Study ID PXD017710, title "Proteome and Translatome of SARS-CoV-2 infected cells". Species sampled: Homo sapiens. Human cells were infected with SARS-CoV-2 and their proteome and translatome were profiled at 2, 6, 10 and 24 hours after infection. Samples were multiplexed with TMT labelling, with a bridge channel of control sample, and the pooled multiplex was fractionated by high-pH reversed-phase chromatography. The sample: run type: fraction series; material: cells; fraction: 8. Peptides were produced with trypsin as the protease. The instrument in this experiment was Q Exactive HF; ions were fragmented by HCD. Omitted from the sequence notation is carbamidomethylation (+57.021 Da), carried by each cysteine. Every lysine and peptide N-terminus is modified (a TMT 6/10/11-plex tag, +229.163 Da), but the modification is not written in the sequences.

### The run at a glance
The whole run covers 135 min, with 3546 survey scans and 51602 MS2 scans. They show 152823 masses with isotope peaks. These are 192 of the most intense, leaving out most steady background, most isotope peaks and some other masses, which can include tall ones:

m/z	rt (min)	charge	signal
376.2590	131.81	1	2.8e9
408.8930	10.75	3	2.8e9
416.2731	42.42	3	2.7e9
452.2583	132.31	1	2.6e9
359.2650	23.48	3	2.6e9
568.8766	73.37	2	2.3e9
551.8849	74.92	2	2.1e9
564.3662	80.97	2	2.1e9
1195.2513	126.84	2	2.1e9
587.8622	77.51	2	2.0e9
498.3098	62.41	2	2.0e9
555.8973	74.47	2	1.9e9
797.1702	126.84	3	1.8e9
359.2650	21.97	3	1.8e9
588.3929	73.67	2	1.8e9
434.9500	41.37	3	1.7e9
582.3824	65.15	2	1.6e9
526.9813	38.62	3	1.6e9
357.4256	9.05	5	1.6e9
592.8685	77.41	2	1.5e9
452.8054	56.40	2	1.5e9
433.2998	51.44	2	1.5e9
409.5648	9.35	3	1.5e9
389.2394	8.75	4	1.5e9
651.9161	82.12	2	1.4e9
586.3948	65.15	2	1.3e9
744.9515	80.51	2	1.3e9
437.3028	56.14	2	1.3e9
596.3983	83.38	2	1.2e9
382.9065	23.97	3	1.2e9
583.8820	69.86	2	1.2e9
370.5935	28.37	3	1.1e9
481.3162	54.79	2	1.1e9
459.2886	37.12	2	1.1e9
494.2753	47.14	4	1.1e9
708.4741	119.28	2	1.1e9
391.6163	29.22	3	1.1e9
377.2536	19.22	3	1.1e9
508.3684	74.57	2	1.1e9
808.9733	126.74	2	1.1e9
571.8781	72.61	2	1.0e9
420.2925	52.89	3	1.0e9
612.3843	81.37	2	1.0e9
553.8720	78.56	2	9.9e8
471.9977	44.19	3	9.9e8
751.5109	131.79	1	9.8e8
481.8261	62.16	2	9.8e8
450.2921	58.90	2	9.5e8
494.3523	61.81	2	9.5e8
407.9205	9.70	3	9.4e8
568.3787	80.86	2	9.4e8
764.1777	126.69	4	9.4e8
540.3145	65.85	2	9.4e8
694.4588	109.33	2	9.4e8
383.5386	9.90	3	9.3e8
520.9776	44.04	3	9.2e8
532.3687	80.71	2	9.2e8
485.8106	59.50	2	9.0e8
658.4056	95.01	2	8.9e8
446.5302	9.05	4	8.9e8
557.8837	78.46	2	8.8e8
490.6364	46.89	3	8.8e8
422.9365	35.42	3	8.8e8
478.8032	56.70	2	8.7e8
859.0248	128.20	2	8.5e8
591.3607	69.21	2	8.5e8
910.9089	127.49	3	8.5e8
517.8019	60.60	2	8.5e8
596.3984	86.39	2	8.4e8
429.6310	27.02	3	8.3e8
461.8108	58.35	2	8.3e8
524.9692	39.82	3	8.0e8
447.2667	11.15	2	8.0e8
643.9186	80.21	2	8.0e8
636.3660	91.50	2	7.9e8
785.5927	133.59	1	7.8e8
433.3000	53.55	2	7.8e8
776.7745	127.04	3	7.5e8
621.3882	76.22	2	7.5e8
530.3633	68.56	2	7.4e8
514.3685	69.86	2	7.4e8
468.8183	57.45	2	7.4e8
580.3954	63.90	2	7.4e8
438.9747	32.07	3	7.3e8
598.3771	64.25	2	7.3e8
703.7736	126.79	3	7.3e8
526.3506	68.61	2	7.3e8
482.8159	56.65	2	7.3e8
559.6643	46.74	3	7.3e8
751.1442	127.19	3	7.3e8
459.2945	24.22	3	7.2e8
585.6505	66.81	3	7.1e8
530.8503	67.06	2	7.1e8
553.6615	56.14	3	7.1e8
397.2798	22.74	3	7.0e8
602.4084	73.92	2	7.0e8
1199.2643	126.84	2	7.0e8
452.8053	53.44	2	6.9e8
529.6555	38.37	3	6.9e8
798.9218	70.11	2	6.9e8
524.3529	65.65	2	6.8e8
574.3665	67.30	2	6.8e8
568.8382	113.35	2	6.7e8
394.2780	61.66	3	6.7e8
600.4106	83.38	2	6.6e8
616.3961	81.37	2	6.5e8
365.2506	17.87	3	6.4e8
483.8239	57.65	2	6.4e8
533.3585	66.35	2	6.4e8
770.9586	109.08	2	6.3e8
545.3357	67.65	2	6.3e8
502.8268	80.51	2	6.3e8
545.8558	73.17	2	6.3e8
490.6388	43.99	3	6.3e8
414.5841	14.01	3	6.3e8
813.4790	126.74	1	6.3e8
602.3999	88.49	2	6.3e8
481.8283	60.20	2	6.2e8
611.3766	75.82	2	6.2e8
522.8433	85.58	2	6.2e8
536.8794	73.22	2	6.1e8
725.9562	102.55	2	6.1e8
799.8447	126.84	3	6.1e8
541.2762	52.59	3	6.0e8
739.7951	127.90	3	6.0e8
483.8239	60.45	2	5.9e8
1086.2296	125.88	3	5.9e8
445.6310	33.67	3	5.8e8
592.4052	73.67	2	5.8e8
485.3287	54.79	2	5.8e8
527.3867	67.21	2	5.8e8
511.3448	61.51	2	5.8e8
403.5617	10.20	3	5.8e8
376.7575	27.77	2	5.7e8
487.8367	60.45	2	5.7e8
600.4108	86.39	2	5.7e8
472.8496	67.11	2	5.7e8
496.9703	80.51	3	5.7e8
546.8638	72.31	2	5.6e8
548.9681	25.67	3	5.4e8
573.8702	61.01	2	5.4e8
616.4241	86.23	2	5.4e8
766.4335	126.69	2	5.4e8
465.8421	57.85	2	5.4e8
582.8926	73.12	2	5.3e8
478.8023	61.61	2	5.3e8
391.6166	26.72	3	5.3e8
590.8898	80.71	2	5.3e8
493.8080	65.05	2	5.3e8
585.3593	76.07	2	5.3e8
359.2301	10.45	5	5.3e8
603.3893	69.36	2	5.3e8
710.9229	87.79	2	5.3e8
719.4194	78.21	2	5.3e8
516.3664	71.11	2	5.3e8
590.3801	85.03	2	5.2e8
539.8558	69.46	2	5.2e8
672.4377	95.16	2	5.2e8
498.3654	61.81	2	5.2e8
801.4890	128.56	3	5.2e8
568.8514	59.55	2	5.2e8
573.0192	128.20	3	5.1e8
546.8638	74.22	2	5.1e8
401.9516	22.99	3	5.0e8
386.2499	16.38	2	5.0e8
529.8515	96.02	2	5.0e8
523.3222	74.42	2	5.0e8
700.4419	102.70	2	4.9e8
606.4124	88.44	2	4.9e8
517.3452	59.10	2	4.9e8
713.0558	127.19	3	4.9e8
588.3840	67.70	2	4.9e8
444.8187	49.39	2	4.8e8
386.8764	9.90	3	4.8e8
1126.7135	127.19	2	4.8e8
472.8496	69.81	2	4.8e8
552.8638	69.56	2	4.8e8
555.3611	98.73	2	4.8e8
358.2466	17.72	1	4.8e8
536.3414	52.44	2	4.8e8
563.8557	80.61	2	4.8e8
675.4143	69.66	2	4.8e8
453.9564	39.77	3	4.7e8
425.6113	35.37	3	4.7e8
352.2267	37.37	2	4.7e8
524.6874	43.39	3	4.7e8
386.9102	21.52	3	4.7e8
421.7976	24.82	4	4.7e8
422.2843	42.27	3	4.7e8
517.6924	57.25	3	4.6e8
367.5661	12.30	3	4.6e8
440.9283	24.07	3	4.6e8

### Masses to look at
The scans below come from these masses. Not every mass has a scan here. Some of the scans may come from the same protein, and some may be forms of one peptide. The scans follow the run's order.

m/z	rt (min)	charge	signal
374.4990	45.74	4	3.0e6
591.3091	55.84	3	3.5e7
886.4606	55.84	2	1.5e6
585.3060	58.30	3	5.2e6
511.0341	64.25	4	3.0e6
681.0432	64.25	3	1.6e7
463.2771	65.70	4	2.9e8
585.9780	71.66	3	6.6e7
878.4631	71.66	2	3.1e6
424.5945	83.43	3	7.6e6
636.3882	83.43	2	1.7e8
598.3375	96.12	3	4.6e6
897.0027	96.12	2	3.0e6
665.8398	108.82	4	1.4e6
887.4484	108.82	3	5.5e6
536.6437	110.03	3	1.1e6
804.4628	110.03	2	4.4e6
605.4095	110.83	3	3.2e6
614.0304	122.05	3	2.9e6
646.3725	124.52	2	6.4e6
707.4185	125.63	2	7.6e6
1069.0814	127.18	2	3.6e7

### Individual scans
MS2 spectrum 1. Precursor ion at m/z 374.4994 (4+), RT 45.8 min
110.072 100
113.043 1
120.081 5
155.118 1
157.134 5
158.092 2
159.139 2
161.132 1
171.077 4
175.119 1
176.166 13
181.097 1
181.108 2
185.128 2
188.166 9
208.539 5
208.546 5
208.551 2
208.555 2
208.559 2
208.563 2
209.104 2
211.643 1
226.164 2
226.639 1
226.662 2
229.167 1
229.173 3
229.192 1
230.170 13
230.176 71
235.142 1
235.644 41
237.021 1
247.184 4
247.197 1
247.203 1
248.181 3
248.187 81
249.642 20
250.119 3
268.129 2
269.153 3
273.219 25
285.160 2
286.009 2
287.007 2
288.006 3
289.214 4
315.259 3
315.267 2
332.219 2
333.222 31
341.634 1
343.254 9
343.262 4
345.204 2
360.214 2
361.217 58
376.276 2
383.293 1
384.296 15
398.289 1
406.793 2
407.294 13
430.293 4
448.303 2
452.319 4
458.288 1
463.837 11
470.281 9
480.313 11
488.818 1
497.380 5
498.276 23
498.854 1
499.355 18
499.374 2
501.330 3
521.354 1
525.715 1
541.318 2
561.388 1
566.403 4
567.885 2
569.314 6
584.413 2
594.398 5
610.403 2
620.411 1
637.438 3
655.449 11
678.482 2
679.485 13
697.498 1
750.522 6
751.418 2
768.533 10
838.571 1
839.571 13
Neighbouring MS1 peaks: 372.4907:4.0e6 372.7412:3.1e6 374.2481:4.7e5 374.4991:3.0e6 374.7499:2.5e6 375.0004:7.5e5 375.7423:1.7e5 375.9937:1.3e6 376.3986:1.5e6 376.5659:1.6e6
Suggested sequence: IKIIAPPER
Probability correct: 70%
Source protein: Actin, cytoplasmic 2 (ACTG1, P63261) (or a close relative), if the peptide is right
Peaks accounted for: y1 175.12, y4 498.28, y4++ 249.64, y5 569.31, y5++ 285.16, b1 343.25, b3++ 407.29, b4++ 463.84, b5++ 499.36, y1-NH3 158.09, b3-H2O++ 398.29, a1 315.26, tag ion 230.17

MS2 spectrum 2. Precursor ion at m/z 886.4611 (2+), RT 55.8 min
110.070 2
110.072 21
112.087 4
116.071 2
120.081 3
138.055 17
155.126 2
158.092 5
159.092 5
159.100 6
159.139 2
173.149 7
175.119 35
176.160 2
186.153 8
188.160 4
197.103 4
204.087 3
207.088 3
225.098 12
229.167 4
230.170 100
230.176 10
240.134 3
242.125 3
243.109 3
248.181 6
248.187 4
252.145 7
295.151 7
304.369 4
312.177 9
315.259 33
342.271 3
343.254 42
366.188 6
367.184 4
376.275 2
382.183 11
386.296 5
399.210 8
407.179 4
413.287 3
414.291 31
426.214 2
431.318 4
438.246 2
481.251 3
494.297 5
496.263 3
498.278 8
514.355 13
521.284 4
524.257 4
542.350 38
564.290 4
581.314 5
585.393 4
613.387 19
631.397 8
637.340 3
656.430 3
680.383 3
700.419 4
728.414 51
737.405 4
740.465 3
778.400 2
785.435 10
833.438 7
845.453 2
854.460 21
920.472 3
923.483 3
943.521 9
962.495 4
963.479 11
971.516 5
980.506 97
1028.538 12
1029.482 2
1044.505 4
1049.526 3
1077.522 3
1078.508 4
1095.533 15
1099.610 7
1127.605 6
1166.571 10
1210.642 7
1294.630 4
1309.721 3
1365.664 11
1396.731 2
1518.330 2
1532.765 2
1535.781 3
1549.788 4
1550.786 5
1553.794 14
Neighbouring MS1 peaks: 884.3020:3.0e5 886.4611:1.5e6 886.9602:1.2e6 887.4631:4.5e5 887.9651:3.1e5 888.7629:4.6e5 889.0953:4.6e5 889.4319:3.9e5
Suggested sequence: LAQAN(deam)GWGVM(ox)VSHR
Probability correct: 99%
Source protein: Alpha-enolase (ENO1, P06733)
Peaks accounted for: y1 175.12, y2 312.18, y3 399.21, y4 498.28, y9 1044.51, b1 343.25, b2 414.29, b3 542.35, b4 613.39, b5 728.41, b6 785.44, b7 971.52, b8 1028.54, b9 1127.61, y1-NH3 158.09, y2-NH3 295.15, y3-NH3 382.18, y4-NH3 481.25, y5-CH4SO 581.31, y6-CH4SO 680.38, y7-CH4SO 737.41, y8-CH4SO 923.48, y9-CH4SO 980.51, y10-CH4SO 1095.53, y11-CH4SO 1166.57, y12-CH4SO 1294.63, y13-CH4SO 1365.66, b10-CH4SO 1210.64, a1 315.26, a2 386.30, a3 514.36, a4 585.39, a5 700.42, a7 943.52, a9 1099.61, parent-CH4SO++ 854.46, H immonium 110.07, R-NH3 immonium 112.09, W immonium 159.09, tag ion 230.17

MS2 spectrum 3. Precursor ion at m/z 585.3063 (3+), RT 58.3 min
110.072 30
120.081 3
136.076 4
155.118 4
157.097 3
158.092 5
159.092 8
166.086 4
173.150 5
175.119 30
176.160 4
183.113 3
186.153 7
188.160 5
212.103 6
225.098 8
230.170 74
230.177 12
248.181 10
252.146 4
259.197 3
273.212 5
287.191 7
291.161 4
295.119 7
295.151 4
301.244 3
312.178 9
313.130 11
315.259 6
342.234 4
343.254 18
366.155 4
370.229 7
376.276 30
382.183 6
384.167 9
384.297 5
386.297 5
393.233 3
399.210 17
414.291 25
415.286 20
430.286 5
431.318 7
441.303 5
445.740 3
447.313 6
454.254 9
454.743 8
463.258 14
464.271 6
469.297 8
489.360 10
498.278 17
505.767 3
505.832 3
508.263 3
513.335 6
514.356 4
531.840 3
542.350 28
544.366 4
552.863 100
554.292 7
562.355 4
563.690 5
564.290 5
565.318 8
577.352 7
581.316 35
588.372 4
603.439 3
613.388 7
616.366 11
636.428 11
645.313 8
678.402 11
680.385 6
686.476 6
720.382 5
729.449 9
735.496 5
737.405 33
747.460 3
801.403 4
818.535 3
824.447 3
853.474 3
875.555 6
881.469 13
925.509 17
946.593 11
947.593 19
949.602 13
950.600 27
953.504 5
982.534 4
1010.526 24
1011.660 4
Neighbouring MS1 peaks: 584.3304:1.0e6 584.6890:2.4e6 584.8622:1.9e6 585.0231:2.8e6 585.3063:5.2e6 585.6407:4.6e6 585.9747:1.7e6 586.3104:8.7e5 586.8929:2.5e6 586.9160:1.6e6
Relative to scan 2, the neutral mass is about 18.01 Da lighter. Shared peaks include that scan's b1, b2, b3, b4, y1, y2, y3 and y4. Shifted by that mass: scan 2's b7 to 953.50, b8 to 1010.53.
Suggested sequence: LAQAN(-nh3)GWGVM(ox)VSHR
Probability correct: 70%
Source protein: Alpha-enolase (ENO1, P06733), if the peptide is right
Peaks accounted for: y1 175.12, y2 312.18, y3 399.21, y4 498.28, y5 645.31, y7 801.40, b1 343.25, b2 414.29, b3 542.35, b4 613.39, b7 953.50, b8 1010.53, y1-NH3 158.09, y2-NH3 295.15, y3-NH3 382.18, y5-CH4SO 581.32, y6-CH4SO 680.39, y7-CH4SO 737.41, a1 315.26, a2 386.30, a3 514.36, a7 925.51, a8 982.53, H immonium 110.07, W immonium 159.09, tag ion 230.17

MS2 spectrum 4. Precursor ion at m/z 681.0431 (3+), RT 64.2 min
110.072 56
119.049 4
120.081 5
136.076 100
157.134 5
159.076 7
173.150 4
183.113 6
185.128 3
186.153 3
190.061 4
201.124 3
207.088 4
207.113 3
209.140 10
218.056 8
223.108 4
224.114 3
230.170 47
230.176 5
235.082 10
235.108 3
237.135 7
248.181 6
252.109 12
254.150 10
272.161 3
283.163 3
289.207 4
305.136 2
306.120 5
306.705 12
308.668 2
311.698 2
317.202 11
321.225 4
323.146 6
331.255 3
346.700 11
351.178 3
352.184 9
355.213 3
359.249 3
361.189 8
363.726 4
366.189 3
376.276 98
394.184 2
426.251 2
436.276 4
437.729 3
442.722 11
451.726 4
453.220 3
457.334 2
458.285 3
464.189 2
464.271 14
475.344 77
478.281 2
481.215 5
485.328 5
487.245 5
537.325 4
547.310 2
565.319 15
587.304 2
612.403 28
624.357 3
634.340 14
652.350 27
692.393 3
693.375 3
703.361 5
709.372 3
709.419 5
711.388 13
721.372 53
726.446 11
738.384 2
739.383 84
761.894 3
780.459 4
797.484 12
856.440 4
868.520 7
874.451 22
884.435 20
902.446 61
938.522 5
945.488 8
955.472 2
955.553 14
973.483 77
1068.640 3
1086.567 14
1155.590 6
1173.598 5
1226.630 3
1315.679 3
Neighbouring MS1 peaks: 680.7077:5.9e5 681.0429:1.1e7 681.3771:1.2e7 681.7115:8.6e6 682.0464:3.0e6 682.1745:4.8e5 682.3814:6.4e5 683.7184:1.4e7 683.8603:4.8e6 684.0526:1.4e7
Suggested sequence: SFTSSYAISAANHVK
Probability correct: 99%
Source protein: cGMP-inhibited 3',5'-cyclic phosphodiesterase 3A (PDE3A, Q14432)
Peaks accounted for: y1 376.28, y2 475.34, y3 612.40, y3++ 306.71, y4 726.45, y4++ 363.73, y5 797.48, y6 868.52, y7 955.55, y7++ 478.28, y8 1068.64, b1 317.20, b2 464.27, b3 565.32, b4 652.35, b5 739.38, b6 902.45, b7 973.48, b8 1086.57, b9 1173.60, b11 1315.68, y1-NH3 359.25, y2-H2O 457.33, y4-NH3 709.42, y4-NH3++ 355.21, y5-NH3 780.46, y6-NH3++ 426.25, y7-NH3 938.52, b3-H2O 547.31, b4-H2O 634.34, b5-H2O 721.37, b6-H2O 884.44, b7-H2O 955.47, b9-H2O 1155.59, b10-H2O 1226.63, a1 289.21, a2 436.28, a3 537.33, a4 624.36, a5 711.39, a6 874.45, a7 945.49, int AI-CO 157.13, int SA 159.08, int IS-H2O 183.11, int AI 185.13, int IS 201.12, int YA-CO 207.11, int HV-CO 209.14, int NH-CO 224.11, int YA 235.11, int HV 237.14, int NH 252.11, int AIS-H2O 254.15, int AIS 272.16, int ANH 323.15, int NHV 351.18, int AANH 394.18, H immonium 110.07, F immonium 120.08, Y immonium 136.08, tag ion 230.17

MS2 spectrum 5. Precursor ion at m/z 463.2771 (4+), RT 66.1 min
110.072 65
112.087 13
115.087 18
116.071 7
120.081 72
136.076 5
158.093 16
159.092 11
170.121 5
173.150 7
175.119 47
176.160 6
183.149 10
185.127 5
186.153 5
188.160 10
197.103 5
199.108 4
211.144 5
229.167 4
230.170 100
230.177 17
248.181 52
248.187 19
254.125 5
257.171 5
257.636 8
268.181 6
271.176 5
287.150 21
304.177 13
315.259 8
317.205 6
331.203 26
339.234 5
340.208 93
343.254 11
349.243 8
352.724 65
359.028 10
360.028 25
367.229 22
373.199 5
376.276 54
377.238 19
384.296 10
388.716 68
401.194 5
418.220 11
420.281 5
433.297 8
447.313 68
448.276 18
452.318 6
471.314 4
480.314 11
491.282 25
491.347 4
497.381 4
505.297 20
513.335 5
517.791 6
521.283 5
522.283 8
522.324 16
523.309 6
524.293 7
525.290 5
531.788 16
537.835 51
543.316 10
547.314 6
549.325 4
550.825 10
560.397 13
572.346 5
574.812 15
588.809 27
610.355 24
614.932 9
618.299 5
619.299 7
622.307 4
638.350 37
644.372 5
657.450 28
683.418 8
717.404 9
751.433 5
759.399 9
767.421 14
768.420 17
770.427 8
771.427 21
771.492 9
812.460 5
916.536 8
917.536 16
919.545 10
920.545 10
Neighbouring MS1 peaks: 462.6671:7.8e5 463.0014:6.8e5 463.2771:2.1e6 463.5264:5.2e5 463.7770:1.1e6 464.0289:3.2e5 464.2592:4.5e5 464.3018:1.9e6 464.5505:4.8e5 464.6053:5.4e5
Suggested sequence: FAGRN(deam)FRNPLAK
Probability correct: 99%
Source protein: Alpha-enolase (ENO1, P06733)
Peaks accounted for: y1 376.28, y2 447.31, y3 560.40, y4 657.45, y5 771.49, y7++ 537.84, b1 377.24, b2 448.28, b3 505.30, b4++ 331.20, b5++ 388.72, b4-NH3 644.37, b5-NH3 759.40, b7-NH3++ 531.79, b8-NH3++ 588.81, a1 349.24, a2 420.28, int FRN 418.22, R-NH3 immonium 112.09, F immonium 120.08, tag ion 230.17

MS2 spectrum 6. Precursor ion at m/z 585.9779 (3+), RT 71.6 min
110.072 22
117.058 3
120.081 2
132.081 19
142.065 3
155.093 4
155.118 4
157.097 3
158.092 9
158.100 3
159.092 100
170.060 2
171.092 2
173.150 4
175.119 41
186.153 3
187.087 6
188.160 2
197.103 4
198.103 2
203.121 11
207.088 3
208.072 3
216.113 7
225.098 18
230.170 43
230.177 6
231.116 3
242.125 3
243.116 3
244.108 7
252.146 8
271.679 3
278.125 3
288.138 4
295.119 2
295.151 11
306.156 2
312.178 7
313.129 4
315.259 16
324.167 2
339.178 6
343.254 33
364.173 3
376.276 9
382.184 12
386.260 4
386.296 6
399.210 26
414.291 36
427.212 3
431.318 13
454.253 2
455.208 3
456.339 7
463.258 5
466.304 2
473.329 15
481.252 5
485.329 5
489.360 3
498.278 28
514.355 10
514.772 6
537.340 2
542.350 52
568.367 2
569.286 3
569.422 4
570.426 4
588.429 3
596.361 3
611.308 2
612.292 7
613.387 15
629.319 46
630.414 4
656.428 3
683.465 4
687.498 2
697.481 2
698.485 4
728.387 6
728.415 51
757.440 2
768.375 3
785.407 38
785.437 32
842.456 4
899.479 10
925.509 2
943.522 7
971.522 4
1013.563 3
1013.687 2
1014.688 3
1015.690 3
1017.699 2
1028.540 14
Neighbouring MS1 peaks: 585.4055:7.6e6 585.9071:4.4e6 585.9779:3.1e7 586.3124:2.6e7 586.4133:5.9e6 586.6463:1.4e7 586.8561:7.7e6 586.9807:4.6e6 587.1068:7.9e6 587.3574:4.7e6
Compared with scan 2, the neutral mass is about 16.00 Da lighter. Shared peaks include scan 2's b5, b6, b7, b8, y1, y2, y3 and y4.
Suggested sequence: LAQAN(deam)GWGVMVSHR
Probability correct: 99%
Source protein: Alpha-enolase (ENO1, P06733)
Peaks accounted for: y1 175.12, y2 312.18, y3 399.21, y4 498.28, y5 629.32, y6 728.39, y7 785.41, b1 343.25, b2 414.29, b3 542.35, b4 613.39, b5 728.42, b6 785.44, b7 971.52, b8 1028.54, y1-NH3 158.09, y2-NH3 295.15, y3-NH3 382.18, y4-NH3 481.25, y5-H2O 611.31, y5-NH3 612.29, y5-H2O++ 306.16, y7-NH3 768.38, b4-NH3 596.36, a1 315.26, a2 386.30, a3 514.36, a6 757.44, a7 943.52, int GV 157.10, int SH-CO 197.10, int VM-CO 203.12, int SH-H2O 207.09, int GW-CO 216.11, int SH 225.10, int VM 231.12, int GW 244.11, int GVM 288.14, int VSH 324.17, int MVSH 455.21, H immonium 110.07, W immonium 159.09, tag ion 230.17

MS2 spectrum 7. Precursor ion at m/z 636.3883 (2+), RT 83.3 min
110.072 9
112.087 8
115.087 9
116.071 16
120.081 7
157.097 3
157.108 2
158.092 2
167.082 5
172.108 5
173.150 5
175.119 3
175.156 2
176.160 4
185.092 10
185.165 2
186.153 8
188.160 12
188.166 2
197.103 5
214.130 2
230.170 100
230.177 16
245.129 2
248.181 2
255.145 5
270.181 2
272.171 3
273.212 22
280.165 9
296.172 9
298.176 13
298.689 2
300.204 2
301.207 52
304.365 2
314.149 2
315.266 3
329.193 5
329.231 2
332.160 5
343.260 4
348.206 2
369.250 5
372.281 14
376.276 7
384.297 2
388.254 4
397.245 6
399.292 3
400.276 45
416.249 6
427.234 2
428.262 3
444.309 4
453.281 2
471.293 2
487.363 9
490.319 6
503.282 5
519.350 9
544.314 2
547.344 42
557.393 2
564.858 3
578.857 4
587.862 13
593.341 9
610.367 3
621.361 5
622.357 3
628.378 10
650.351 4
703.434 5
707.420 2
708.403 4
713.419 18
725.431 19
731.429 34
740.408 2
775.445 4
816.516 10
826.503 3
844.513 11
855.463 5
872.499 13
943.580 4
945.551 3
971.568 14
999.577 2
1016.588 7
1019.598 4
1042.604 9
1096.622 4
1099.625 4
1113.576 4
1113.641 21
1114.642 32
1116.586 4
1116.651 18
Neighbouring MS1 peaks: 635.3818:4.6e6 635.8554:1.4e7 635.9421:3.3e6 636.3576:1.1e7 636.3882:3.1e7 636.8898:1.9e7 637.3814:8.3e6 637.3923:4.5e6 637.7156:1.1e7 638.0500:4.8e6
Suggested sequence: AVFPSIVGRP
Probability correct: 99%
Source protein: Actin, cytoplasmic 2 (ACTG1, P63261) (or a close relative)
Peaks accounted for: y1 116.07, y2 272.17, y3 329.19, y4 428.26, y6 628.38, y7 725.43, y8 872.50, y9 971.57, b1 301.21, b2 400.28, b3 547.34, b5 731.43, b6 844.51, b7 943.58, b9++ 578.86, y2-NH3 255.15, y6-H2O 610.37, y7-H2O 707.42, y7-NH3 708.40, b5-H2O 713.42, b6-H2O 826.50, a1 273.21, a2 372.28, a3 519.35, a5 703.43, a6 816.52, int VG 157.10, int PS-H2O 167.08, int PS 185.09, int GR 214.13, int FP 245.13, int IVG 270.18, int PSI-H2O 280.17, int PSI 298.18, int FPS-H2O 314.15, int FPS 332.16, int PSIV 397.25, R-NH3 immonium 112.09, F immonium 120.08, tag ion 230.17

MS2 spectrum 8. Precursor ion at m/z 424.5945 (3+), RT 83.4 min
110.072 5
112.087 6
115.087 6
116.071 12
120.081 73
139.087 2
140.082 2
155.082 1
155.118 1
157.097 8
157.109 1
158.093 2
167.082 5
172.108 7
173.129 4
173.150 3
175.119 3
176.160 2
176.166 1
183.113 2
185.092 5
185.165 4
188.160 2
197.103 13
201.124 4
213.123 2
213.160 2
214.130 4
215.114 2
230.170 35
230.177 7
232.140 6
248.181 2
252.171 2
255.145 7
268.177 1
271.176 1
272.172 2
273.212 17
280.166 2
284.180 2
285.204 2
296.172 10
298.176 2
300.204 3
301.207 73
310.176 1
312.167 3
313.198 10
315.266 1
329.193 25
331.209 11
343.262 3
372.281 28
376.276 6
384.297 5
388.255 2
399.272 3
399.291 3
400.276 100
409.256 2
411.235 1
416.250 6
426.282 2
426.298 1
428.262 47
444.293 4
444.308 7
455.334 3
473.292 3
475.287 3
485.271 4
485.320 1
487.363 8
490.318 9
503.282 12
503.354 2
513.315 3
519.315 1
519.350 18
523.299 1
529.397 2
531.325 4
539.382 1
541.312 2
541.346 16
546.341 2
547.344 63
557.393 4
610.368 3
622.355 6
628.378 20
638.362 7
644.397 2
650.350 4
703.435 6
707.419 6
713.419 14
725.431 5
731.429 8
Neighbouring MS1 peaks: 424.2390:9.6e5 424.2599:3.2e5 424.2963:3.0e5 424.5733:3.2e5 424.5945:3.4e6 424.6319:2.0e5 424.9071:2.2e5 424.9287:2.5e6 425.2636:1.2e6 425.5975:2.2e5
The same neutral mass as scan 7, at another charge and at about the same time. Shared peaks include scan 7's b3, b5, y1, y2, y3, y4, y6 and y7.
Suggested sequence: AVFPSIVGRP
Probability correct: 99%
Source protein: Actin, cytoplasmic 2 (ACTG1, P63261) (or a close relative)
Peaks accounted for: y1 116.07, y2 272.17, y3 329.19, y4 428.26, y5 541.35, y5++ 271.18, y6 628.38, y7 725.43, b1 301.21, b2 400.28, b3 547.34, b4 644.40, b5 731.43, y2-NH3 255.15, y3-NH3 312.17, y4-NH3 411.24, y6-H2O 610.37, y7-H2O 707.42, b5-H2O 713.42, a1 273.21, a2 372.28, a3 519.35, a5 703.44, int VG 157.10, int PS-H2O 167.08, int SI-CO 173.13, int SI-H2O 183.11, int PS 185.09, int IV-CO 185.17, int SI 201.12, int IV 213.16, int GR 214.13, int PSI-H2O 280.17, int PSI 298.18, int VGR 313.20, int IVGR 426.28, R-NH3 immonium 112.09, F immonium 120.08, tag ion 230.17

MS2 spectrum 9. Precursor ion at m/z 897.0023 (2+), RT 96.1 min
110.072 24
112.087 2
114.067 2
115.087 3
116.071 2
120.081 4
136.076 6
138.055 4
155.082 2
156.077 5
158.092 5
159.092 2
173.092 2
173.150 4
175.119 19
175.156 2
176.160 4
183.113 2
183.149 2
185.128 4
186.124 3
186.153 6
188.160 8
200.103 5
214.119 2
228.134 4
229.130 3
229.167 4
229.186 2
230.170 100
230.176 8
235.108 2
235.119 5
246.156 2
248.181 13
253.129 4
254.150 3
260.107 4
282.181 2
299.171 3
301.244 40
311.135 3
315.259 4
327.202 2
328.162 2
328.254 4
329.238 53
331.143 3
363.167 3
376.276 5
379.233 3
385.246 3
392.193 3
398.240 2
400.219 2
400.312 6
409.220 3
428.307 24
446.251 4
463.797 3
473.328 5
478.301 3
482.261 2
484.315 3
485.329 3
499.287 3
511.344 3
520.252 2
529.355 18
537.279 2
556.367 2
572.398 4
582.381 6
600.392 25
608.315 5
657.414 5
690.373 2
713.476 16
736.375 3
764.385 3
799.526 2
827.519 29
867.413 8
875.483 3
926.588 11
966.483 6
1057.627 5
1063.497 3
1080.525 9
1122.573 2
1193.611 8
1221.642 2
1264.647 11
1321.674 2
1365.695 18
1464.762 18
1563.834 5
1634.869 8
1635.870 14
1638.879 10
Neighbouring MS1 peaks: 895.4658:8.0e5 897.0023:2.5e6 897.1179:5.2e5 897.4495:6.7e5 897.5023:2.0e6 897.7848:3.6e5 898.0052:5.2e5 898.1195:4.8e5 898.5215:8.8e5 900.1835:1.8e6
Suggested sequence: VVTALNVMQAQYAR
Probability correct: 99%
Source protein: Unconventional myosin-Ia (MYO1A, Q9UBC5)
Peaks accounted for: y1 175.12, y2 246.16, y3 409.22, y4 537.28, y5 608.32, y6 736.38, y7 867.41, y8 966.48, y9 1080.53, y10 1193.61, y11 1264.65, y12 1365.70, y13 1464.76, b1 329.24, b2 428.31, b3 529.36, b4 600.39, b5 713.48, b6 827.52, b7 926.59, b8 1057.63, y1-NH3 158.09, y2-NH3 229.13, y3-NH3 392.19, y4-NH3 520.25, y9-NH3 1063.50, b3-H2O 511.34, b4-H2O 582.38, a1 301.24, a2 400.31, a4 572.40, a6 799.53, int TA-H2O 155.08, int TA 173.09, int AL 185.13, int NV-CO 186.12, int QA 200.10, int NV 214.12, int LN 228.13, int YA 235.11, int MQ 260.11, int ALN 299.17, int LNV 327.20, int QAQ 328.16, int MQA 331.14, int AQY 363.17, int VTAL 385.25, int ALNV 398.24, int TALN 400.22, R-NH3 immonium 112.09, Y immonium 136.08, tag ion 230.17

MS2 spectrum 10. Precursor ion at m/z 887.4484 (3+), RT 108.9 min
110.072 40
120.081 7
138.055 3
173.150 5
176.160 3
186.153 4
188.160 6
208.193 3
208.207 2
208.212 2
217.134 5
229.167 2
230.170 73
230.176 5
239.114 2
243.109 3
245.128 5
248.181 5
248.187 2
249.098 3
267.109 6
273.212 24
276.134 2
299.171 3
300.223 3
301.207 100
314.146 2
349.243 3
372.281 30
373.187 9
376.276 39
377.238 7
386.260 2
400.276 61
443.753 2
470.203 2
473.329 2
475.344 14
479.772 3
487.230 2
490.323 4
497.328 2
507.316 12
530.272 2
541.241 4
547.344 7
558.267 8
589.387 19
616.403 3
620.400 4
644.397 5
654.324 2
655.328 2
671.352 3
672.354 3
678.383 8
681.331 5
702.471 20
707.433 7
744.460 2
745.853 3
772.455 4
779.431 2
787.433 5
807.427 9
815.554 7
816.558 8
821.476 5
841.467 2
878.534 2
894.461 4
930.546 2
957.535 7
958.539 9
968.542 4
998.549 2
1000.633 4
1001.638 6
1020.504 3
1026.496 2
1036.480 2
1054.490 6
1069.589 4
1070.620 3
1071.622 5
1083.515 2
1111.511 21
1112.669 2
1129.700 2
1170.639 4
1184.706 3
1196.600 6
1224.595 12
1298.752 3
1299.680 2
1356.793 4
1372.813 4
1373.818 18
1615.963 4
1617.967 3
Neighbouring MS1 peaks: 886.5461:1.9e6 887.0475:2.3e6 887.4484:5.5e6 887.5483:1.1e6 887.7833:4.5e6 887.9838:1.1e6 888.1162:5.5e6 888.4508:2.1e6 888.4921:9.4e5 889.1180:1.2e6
Suggested sequence: FLGMESCGIHETTFNSIMK
Probability correct: 99%
Source protein: Actin, cytoplasmic 2 (ACTG1, P63261) (or a close relative)
Peaks accounted for: y1 376.28, y2 507.32, y3 620.40, y4 707.43, y5 821.48, y6 968.54, y7 1069.59, y8 1170.64, y9 1299.68, b1 377.24, b2 490.32, b3 547.34, b4 678.38, b5 807.43, b6 894.46, b7 1054.49, b8 1111.51, b9 1224.60, b10++ 681.33, b11++ 745.85, b7-H2O 1036.48, a1 349.24, a5 779.43, a7 1026.50, a8 1083.52, a9 1196.60, H immonium 110.07, F immonium 120.08, tag ion 230.17

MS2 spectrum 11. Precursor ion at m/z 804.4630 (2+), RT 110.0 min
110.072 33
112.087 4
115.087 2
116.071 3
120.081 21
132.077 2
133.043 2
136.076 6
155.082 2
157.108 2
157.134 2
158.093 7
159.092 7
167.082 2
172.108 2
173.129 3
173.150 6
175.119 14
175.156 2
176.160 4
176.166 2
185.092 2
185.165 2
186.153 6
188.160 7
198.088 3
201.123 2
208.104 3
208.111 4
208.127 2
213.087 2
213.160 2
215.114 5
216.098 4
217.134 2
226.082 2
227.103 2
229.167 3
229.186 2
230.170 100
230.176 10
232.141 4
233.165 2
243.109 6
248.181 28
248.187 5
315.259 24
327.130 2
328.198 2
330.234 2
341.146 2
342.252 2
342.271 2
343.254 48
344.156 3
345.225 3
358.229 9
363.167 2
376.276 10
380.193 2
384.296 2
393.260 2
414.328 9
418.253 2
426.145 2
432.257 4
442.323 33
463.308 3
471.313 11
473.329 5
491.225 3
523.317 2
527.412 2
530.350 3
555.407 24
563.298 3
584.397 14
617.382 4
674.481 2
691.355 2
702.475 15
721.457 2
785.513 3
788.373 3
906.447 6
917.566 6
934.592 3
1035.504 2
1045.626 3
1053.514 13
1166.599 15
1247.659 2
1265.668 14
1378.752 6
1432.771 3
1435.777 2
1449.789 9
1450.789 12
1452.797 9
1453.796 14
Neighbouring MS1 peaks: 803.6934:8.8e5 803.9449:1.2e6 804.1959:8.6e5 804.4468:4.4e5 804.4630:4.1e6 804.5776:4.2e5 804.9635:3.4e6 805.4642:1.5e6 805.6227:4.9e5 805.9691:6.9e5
Suggested sequence: LVIFTNQMSIGR
Probability correct: 99%
Source protein: Bifunctional polynucleotide phosphatase/kinase (PNKP, Q96T60)
Peaks accounted for: y1 175.12, y2 232.14, y3 345.23, y4 432.26, y5 563.30, y6 691.36, y8 906.45, y9 1053.51, y10 1166.60, y11 1265.67, b1 343.25, b2 442.32, b3 555.41, b4 702.48, b6 917.57, b7 1045.63, y1-H2O 157.11, y1-NH3 158.09, y2-NH3 215.11, y3-NH3 328.20, y7-NH3 788.37, y9-H2O 1035.50, y11-H2O 1247.66, b5-H2O 785.51, a1 315.26, a2 414.33, a3 527.41, a4 674.48, int SI-CO 173.13, int VI-CO 185.17, int TN-H2O 198.09, int SI 201.12, int VI 213.16, int TN 216.10, int NQ 243.11, int TNQ 344.16, int FTN 363.17, int FTNQ 491.23, R-NH3 immonium 112.09, F immonium 120.08, tag ion 230.17

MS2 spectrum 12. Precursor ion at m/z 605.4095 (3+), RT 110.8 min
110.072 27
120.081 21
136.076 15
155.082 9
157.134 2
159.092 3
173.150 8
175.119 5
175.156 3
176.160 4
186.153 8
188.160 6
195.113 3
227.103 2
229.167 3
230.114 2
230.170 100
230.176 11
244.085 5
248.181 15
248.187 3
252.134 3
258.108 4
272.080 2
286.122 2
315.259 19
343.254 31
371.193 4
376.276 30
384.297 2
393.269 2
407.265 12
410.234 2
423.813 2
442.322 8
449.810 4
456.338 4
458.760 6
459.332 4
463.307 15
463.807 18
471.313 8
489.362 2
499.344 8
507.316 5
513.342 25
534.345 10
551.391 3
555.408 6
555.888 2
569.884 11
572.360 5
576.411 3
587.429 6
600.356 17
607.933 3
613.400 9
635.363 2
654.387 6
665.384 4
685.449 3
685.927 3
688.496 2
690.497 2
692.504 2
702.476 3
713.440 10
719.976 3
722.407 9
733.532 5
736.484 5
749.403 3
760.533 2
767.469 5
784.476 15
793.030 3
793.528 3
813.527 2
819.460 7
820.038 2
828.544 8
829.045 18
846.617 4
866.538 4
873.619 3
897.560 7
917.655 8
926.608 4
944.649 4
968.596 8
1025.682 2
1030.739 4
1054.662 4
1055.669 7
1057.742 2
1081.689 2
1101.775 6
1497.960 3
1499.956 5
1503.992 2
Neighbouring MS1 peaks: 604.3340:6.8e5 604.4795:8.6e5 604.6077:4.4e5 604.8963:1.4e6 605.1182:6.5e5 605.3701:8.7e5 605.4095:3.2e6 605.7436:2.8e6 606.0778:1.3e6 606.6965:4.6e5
Suggested sequence: LQELALALKK
Probability correct: 99%
Source protein: Transmembrane protein 120A (TMEM120A, Q9BXJ8)
Peaks accounted for: y1 376.28, y2 733.53, y3 846.62, y3++ 423.81, y4 917.66, y4++ 459.33, y5 1030.74, y6 1101.78, y6++ 551.39, y7++ 607.93, y9++ 736.48, b1 343.25, b2 471.31, b3 600.36, b4 713.44, b5 784.48, b6 897.56, b7 968.60, b8 1081.69, b9++ 719.98, a1 315.26, a3 572.36, a4 685.45, int QEL 371.19, tag ion 230.17
Probable second peptide in the scan: KPELVISYLPPGMASK, charge 4, m/z 605.12; its peaks: y2 463.31, y3 534.35, y4 665.38, y5 722.41, b3 813.53, y6 819.46, b4 926.61, b5 1025.68

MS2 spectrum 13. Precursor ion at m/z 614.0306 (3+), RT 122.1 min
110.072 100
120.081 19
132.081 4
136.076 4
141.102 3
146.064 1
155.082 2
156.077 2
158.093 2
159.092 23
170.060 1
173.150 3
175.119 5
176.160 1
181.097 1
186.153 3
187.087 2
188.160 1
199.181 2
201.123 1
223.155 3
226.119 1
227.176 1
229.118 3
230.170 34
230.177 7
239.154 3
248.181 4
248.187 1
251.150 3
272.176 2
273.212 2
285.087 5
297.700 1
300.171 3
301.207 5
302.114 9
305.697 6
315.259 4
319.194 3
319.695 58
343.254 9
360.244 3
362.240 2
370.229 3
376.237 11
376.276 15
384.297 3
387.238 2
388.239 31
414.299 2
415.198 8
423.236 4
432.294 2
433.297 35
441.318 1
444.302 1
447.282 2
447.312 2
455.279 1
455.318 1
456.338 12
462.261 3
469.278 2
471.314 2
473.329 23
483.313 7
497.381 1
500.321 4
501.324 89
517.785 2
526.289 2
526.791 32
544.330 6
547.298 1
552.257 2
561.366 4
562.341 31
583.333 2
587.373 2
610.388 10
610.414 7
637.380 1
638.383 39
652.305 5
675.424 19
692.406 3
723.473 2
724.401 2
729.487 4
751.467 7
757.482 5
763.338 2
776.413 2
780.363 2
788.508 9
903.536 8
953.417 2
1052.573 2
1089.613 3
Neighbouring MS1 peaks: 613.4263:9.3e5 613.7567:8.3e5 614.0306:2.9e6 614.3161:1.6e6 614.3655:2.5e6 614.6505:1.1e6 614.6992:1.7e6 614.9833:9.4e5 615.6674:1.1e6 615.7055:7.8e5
Suggested sequence: ASIHLWDLLEGK
Probability correct: 99%
Source protein: Caprin-1 (CAPRIN1, Q14444)
Peaks accounted for: y1 376.28, y2 433.30, y3 562.34, y4 675.42, y5 788.51, y6 903.54, y7 1089.61, b1 301.21, b2 388.24, b3 501.32, b4 638.38, b4++ 319.70, b5 751.47, b5++ 376.24, b6++ 469.28, b7 1052.57, b7++ 526.79, b8++ 583.33, y3-H2O 544.33, b2-H2O 370.23, b3-H2O 483.31, b7-H2O++ 517.79, a1 273.21, a2 360.24, a3 473.33, a4 610.39, a5 723.47, int LL-CO 199.18, int SI 201.12, int IH-CO 223.16, int LL 227.18, int DL 229.12, int IH 251.15, int LW-CO 272.18, int LW 300.17, int WD 302.11, int LWD 415.20, int HLWD 552.26, H immonium 110.07, W immonium 159.09, tag ion 230.17

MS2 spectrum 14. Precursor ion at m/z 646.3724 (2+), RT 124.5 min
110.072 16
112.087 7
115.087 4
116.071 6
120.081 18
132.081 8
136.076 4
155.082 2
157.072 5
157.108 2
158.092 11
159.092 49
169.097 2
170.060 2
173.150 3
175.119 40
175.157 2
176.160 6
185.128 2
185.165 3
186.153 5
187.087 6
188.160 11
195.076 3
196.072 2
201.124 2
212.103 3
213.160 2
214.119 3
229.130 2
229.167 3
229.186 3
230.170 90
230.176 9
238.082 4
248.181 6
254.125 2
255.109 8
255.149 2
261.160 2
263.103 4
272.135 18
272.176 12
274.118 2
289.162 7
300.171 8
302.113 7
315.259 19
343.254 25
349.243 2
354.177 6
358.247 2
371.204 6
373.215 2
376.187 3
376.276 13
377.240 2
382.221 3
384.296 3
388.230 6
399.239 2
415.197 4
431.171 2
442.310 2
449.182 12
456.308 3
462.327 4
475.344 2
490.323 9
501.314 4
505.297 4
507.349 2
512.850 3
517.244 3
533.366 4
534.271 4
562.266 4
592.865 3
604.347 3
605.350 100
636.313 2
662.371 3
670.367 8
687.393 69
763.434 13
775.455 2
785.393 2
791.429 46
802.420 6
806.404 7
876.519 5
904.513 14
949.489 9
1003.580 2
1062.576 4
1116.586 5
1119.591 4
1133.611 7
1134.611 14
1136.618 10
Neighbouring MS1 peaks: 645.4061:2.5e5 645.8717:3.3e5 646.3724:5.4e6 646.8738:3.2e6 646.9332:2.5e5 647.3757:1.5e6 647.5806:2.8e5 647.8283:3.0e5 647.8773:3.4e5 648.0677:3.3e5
Suggested sequence: LFDWIVNR
Probability correct: 99%
Source protein: Unconventional myosin-Ia (MYO1A, Q9UBC5)
Peaks accounted for: y1 175.12, y2 289.16, y3 388.23, y4 501.31, y5 687.39, y6 802.42, y7 949.49, b1 343.25, b2 490.32, b3 605.35, b4 791.43, b5 904.51, b6 1003.58, y1-H2O 157.11, y1-NH3 158.09, y2-NH3 272.14, y3-NH3 371.20, y5-NH3 670.37, y6-NH3 785.39, a1 315.26, a2 462.33, a4 763.43, a5 876.52, int IV-CO 185.17, int IV 213.16, int VN 214.12, int FD 263.10, int WI-CO 272.18, int DW-CO 274.12, int WI 300.17, int DW 302.11, int WIV 399.24, int DWI 415.20, int FDW 449.18, int FDWI 562.27, R-NH3 immonium 112.09, F immonium 120.08, W immonium 159.09, tag ion 230.17

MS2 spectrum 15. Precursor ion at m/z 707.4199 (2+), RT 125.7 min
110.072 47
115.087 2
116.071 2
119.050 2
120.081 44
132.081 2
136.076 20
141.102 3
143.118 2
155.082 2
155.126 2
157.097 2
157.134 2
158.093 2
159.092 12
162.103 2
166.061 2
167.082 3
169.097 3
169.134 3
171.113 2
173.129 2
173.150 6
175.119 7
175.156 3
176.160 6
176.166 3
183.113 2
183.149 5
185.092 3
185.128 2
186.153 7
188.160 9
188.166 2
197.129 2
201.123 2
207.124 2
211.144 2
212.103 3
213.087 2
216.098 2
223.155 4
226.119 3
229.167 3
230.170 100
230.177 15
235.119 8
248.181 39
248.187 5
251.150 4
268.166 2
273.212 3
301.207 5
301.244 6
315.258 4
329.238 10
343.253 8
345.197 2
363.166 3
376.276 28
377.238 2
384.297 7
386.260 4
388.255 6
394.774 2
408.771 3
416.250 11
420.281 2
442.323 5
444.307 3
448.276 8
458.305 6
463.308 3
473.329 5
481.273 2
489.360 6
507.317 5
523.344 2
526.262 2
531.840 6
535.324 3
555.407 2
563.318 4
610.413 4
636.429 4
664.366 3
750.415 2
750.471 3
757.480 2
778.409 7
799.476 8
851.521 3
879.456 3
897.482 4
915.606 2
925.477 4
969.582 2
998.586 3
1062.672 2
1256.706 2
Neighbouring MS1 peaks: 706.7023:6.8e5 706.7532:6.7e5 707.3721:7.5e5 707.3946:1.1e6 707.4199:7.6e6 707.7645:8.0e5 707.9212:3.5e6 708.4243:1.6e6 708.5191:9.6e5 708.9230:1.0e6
Suggested sequence: WFTNFLK
Probability correct: 99%
Source protein: Mitochondrial amidoxime reducing component 2 (MTARC2, Q969Z3)
Peaks accounted for: y1 376.28, y2 489.36, y3 636.43, y4 750.47, y5 851.52, y6 998.59, b1 416.25, b2 563.32, b3 664.37, b4 778.41, b5 925.48, a1 388.26, a2 535.32, a4 750.42, a5 897.48, int FTN 363.17, F immonium 120.08, W immonium 159.09, tag ion 230.17

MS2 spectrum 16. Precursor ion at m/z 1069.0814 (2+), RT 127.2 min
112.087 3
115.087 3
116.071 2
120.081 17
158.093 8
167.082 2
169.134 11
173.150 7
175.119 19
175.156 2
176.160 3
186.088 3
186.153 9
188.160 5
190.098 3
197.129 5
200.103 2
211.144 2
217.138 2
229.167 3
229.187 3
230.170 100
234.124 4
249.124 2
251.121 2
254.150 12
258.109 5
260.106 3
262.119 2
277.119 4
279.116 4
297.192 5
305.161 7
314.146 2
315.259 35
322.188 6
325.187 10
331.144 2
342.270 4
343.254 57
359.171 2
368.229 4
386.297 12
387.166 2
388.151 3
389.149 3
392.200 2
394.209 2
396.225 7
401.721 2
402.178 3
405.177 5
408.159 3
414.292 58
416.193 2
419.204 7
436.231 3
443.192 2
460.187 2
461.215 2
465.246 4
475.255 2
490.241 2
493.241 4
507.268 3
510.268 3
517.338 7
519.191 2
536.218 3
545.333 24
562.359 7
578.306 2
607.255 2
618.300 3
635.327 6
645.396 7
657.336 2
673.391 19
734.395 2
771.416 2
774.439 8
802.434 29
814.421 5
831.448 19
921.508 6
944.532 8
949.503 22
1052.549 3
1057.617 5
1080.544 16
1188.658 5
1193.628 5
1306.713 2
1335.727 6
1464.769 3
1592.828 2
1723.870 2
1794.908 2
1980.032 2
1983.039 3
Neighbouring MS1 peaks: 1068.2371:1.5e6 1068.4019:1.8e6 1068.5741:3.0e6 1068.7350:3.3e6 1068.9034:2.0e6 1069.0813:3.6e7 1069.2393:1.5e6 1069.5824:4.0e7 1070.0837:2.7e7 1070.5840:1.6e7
Suggested sequence: LAMQEFMILPVGAANFR
Probability correct: 99%
Source protein: Alpha-enolase (ENO1, P06733)
Peaks accounted for: y1 175.12, y2 322.19, y3 436.23, y4 507.27, y5 578.31, y6 635.33, y7 734.40, y8 831.45, y9 944.53, y10 1057.62, y11 1188.66, y12 1335.73, y13 1464.77, y14 1592.83, y15 1723.87, y16 1794.91, b1 343.25, b2 414.29, b3 545.33, b4 673.39, b5 802.43, b6 949.50, b7 1080.54, b8 1193.63, b9 1306.71, y1-NH3 158.09, y2-NH3 305.16, y3-NH3 419.20, y4-NH3 490.24, y6-NH3 618.30, y8-NH3 814.42, a1 315.26, a2 386.30, a3 517.34, a4 645.40, a5 774.44, a6 921.51, a7 1052.55, int PV-CO 169.13, int AN 186.09, int PV 197.13, int GAA 200.10, int LP 211.14, int NF-CO 234.12, int EF-CO 249.12, int FM-CO 251.12, int PVG 254.15, int QE 258.11, int MQ 260.11, int NF 262.12, int EF 277.12, int FM 279.12, int GAAN 314.15, int PVGA 325.19, int AMQ 331.14, int QEF-H2O 387.17, int MQE 389.15, int FMI 392.20, int PVGAA 396.23, int QEF 405.18, int EFM 408.16, int AMQE 460.19, int PVGAAN 510.27, int MQEF 536.22, R-NH3 immonium 112.09, F immonium 120.08, tag ion 230.17

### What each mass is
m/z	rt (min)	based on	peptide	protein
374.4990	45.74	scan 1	IKIIAPPER (uncertain)	ACTG1 (or a close relative), if the peptide is right
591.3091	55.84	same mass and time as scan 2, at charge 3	LAQAN(deam)GWGVM(ox)VSHR	ENO1
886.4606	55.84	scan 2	LAQAN(deam)GWGVM(ox)VSHR	ENO1
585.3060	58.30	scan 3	LAQAN(-nh3)GWGVM(ox)VSHR (uncertain)	ENO1, if the peptide is right
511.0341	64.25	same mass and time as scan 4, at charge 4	SFTSSYAISAANHVK	PDE3A
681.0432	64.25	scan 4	SFTSSYAISAANHVK	PDE3A
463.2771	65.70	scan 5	FAGRN(deam)FRNPLAK	ENO1
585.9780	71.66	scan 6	LAQAN(deam)GWGVMVSHR	ENO1
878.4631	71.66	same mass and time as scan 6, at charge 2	LAQAN(deam)GWGVMVSHR	ENO1
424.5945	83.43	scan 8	AVFPSIVGRP	ACTG1 (or a close relative)
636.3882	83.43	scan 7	AVFPSIVGRP	ACTG1 (or a close relative)
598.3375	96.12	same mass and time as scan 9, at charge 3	VVTALNVMQAQYAR	MYO1A
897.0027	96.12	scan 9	VVTALNVMQAQYAR	MYO1A
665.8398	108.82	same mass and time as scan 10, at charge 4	FLGMESCGIHETTFNSIMK	ACTG1 (or a close relative)
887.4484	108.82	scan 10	FLGMESCGIHETTFNSIMK	ACTG1 (or a close relative)
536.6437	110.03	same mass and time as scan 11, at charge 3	LVIFTNQMSIGR	PNKP
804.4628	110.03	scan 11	LVIFTNQMSIGR	PNKP
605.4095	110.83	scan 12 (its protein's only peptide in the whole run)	LQELALALKK	TMEM120A (rests on one peptide)
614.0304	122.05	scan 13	ASIHLWDLLEGK	CAPRIN1
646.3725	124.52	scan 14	LFDWIVNR	MYO1A
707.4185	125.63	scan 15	WFTNFLK	MTARC2
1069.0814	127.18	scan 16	LAMQEFMILPVGAANFR	ENO1

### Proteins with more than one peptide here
- Scans 2, 5, 6 and 16: 3 peptides of Alpha-enolase (ENO1, P06733). These scans cover residues 163-179, 359-372 and 423-434 of its 434 residues. Scan 3 may belong here too.
- Scans 7, 8 and 10: 2 peptides of Actin, cytoplasmic 2 (ACTG1, P63261). These scans cover residues 29-38 and 266-284 of its 375 residues. Each could also come from a close relative. Scan 1 may belong here too.
- Scans 9 and 14: 2 peptides of Unconventional myosin-Ia (MYO1A, Q9UBC5). These scans cover residues 329-342 and 353-360 of its 1043 residues.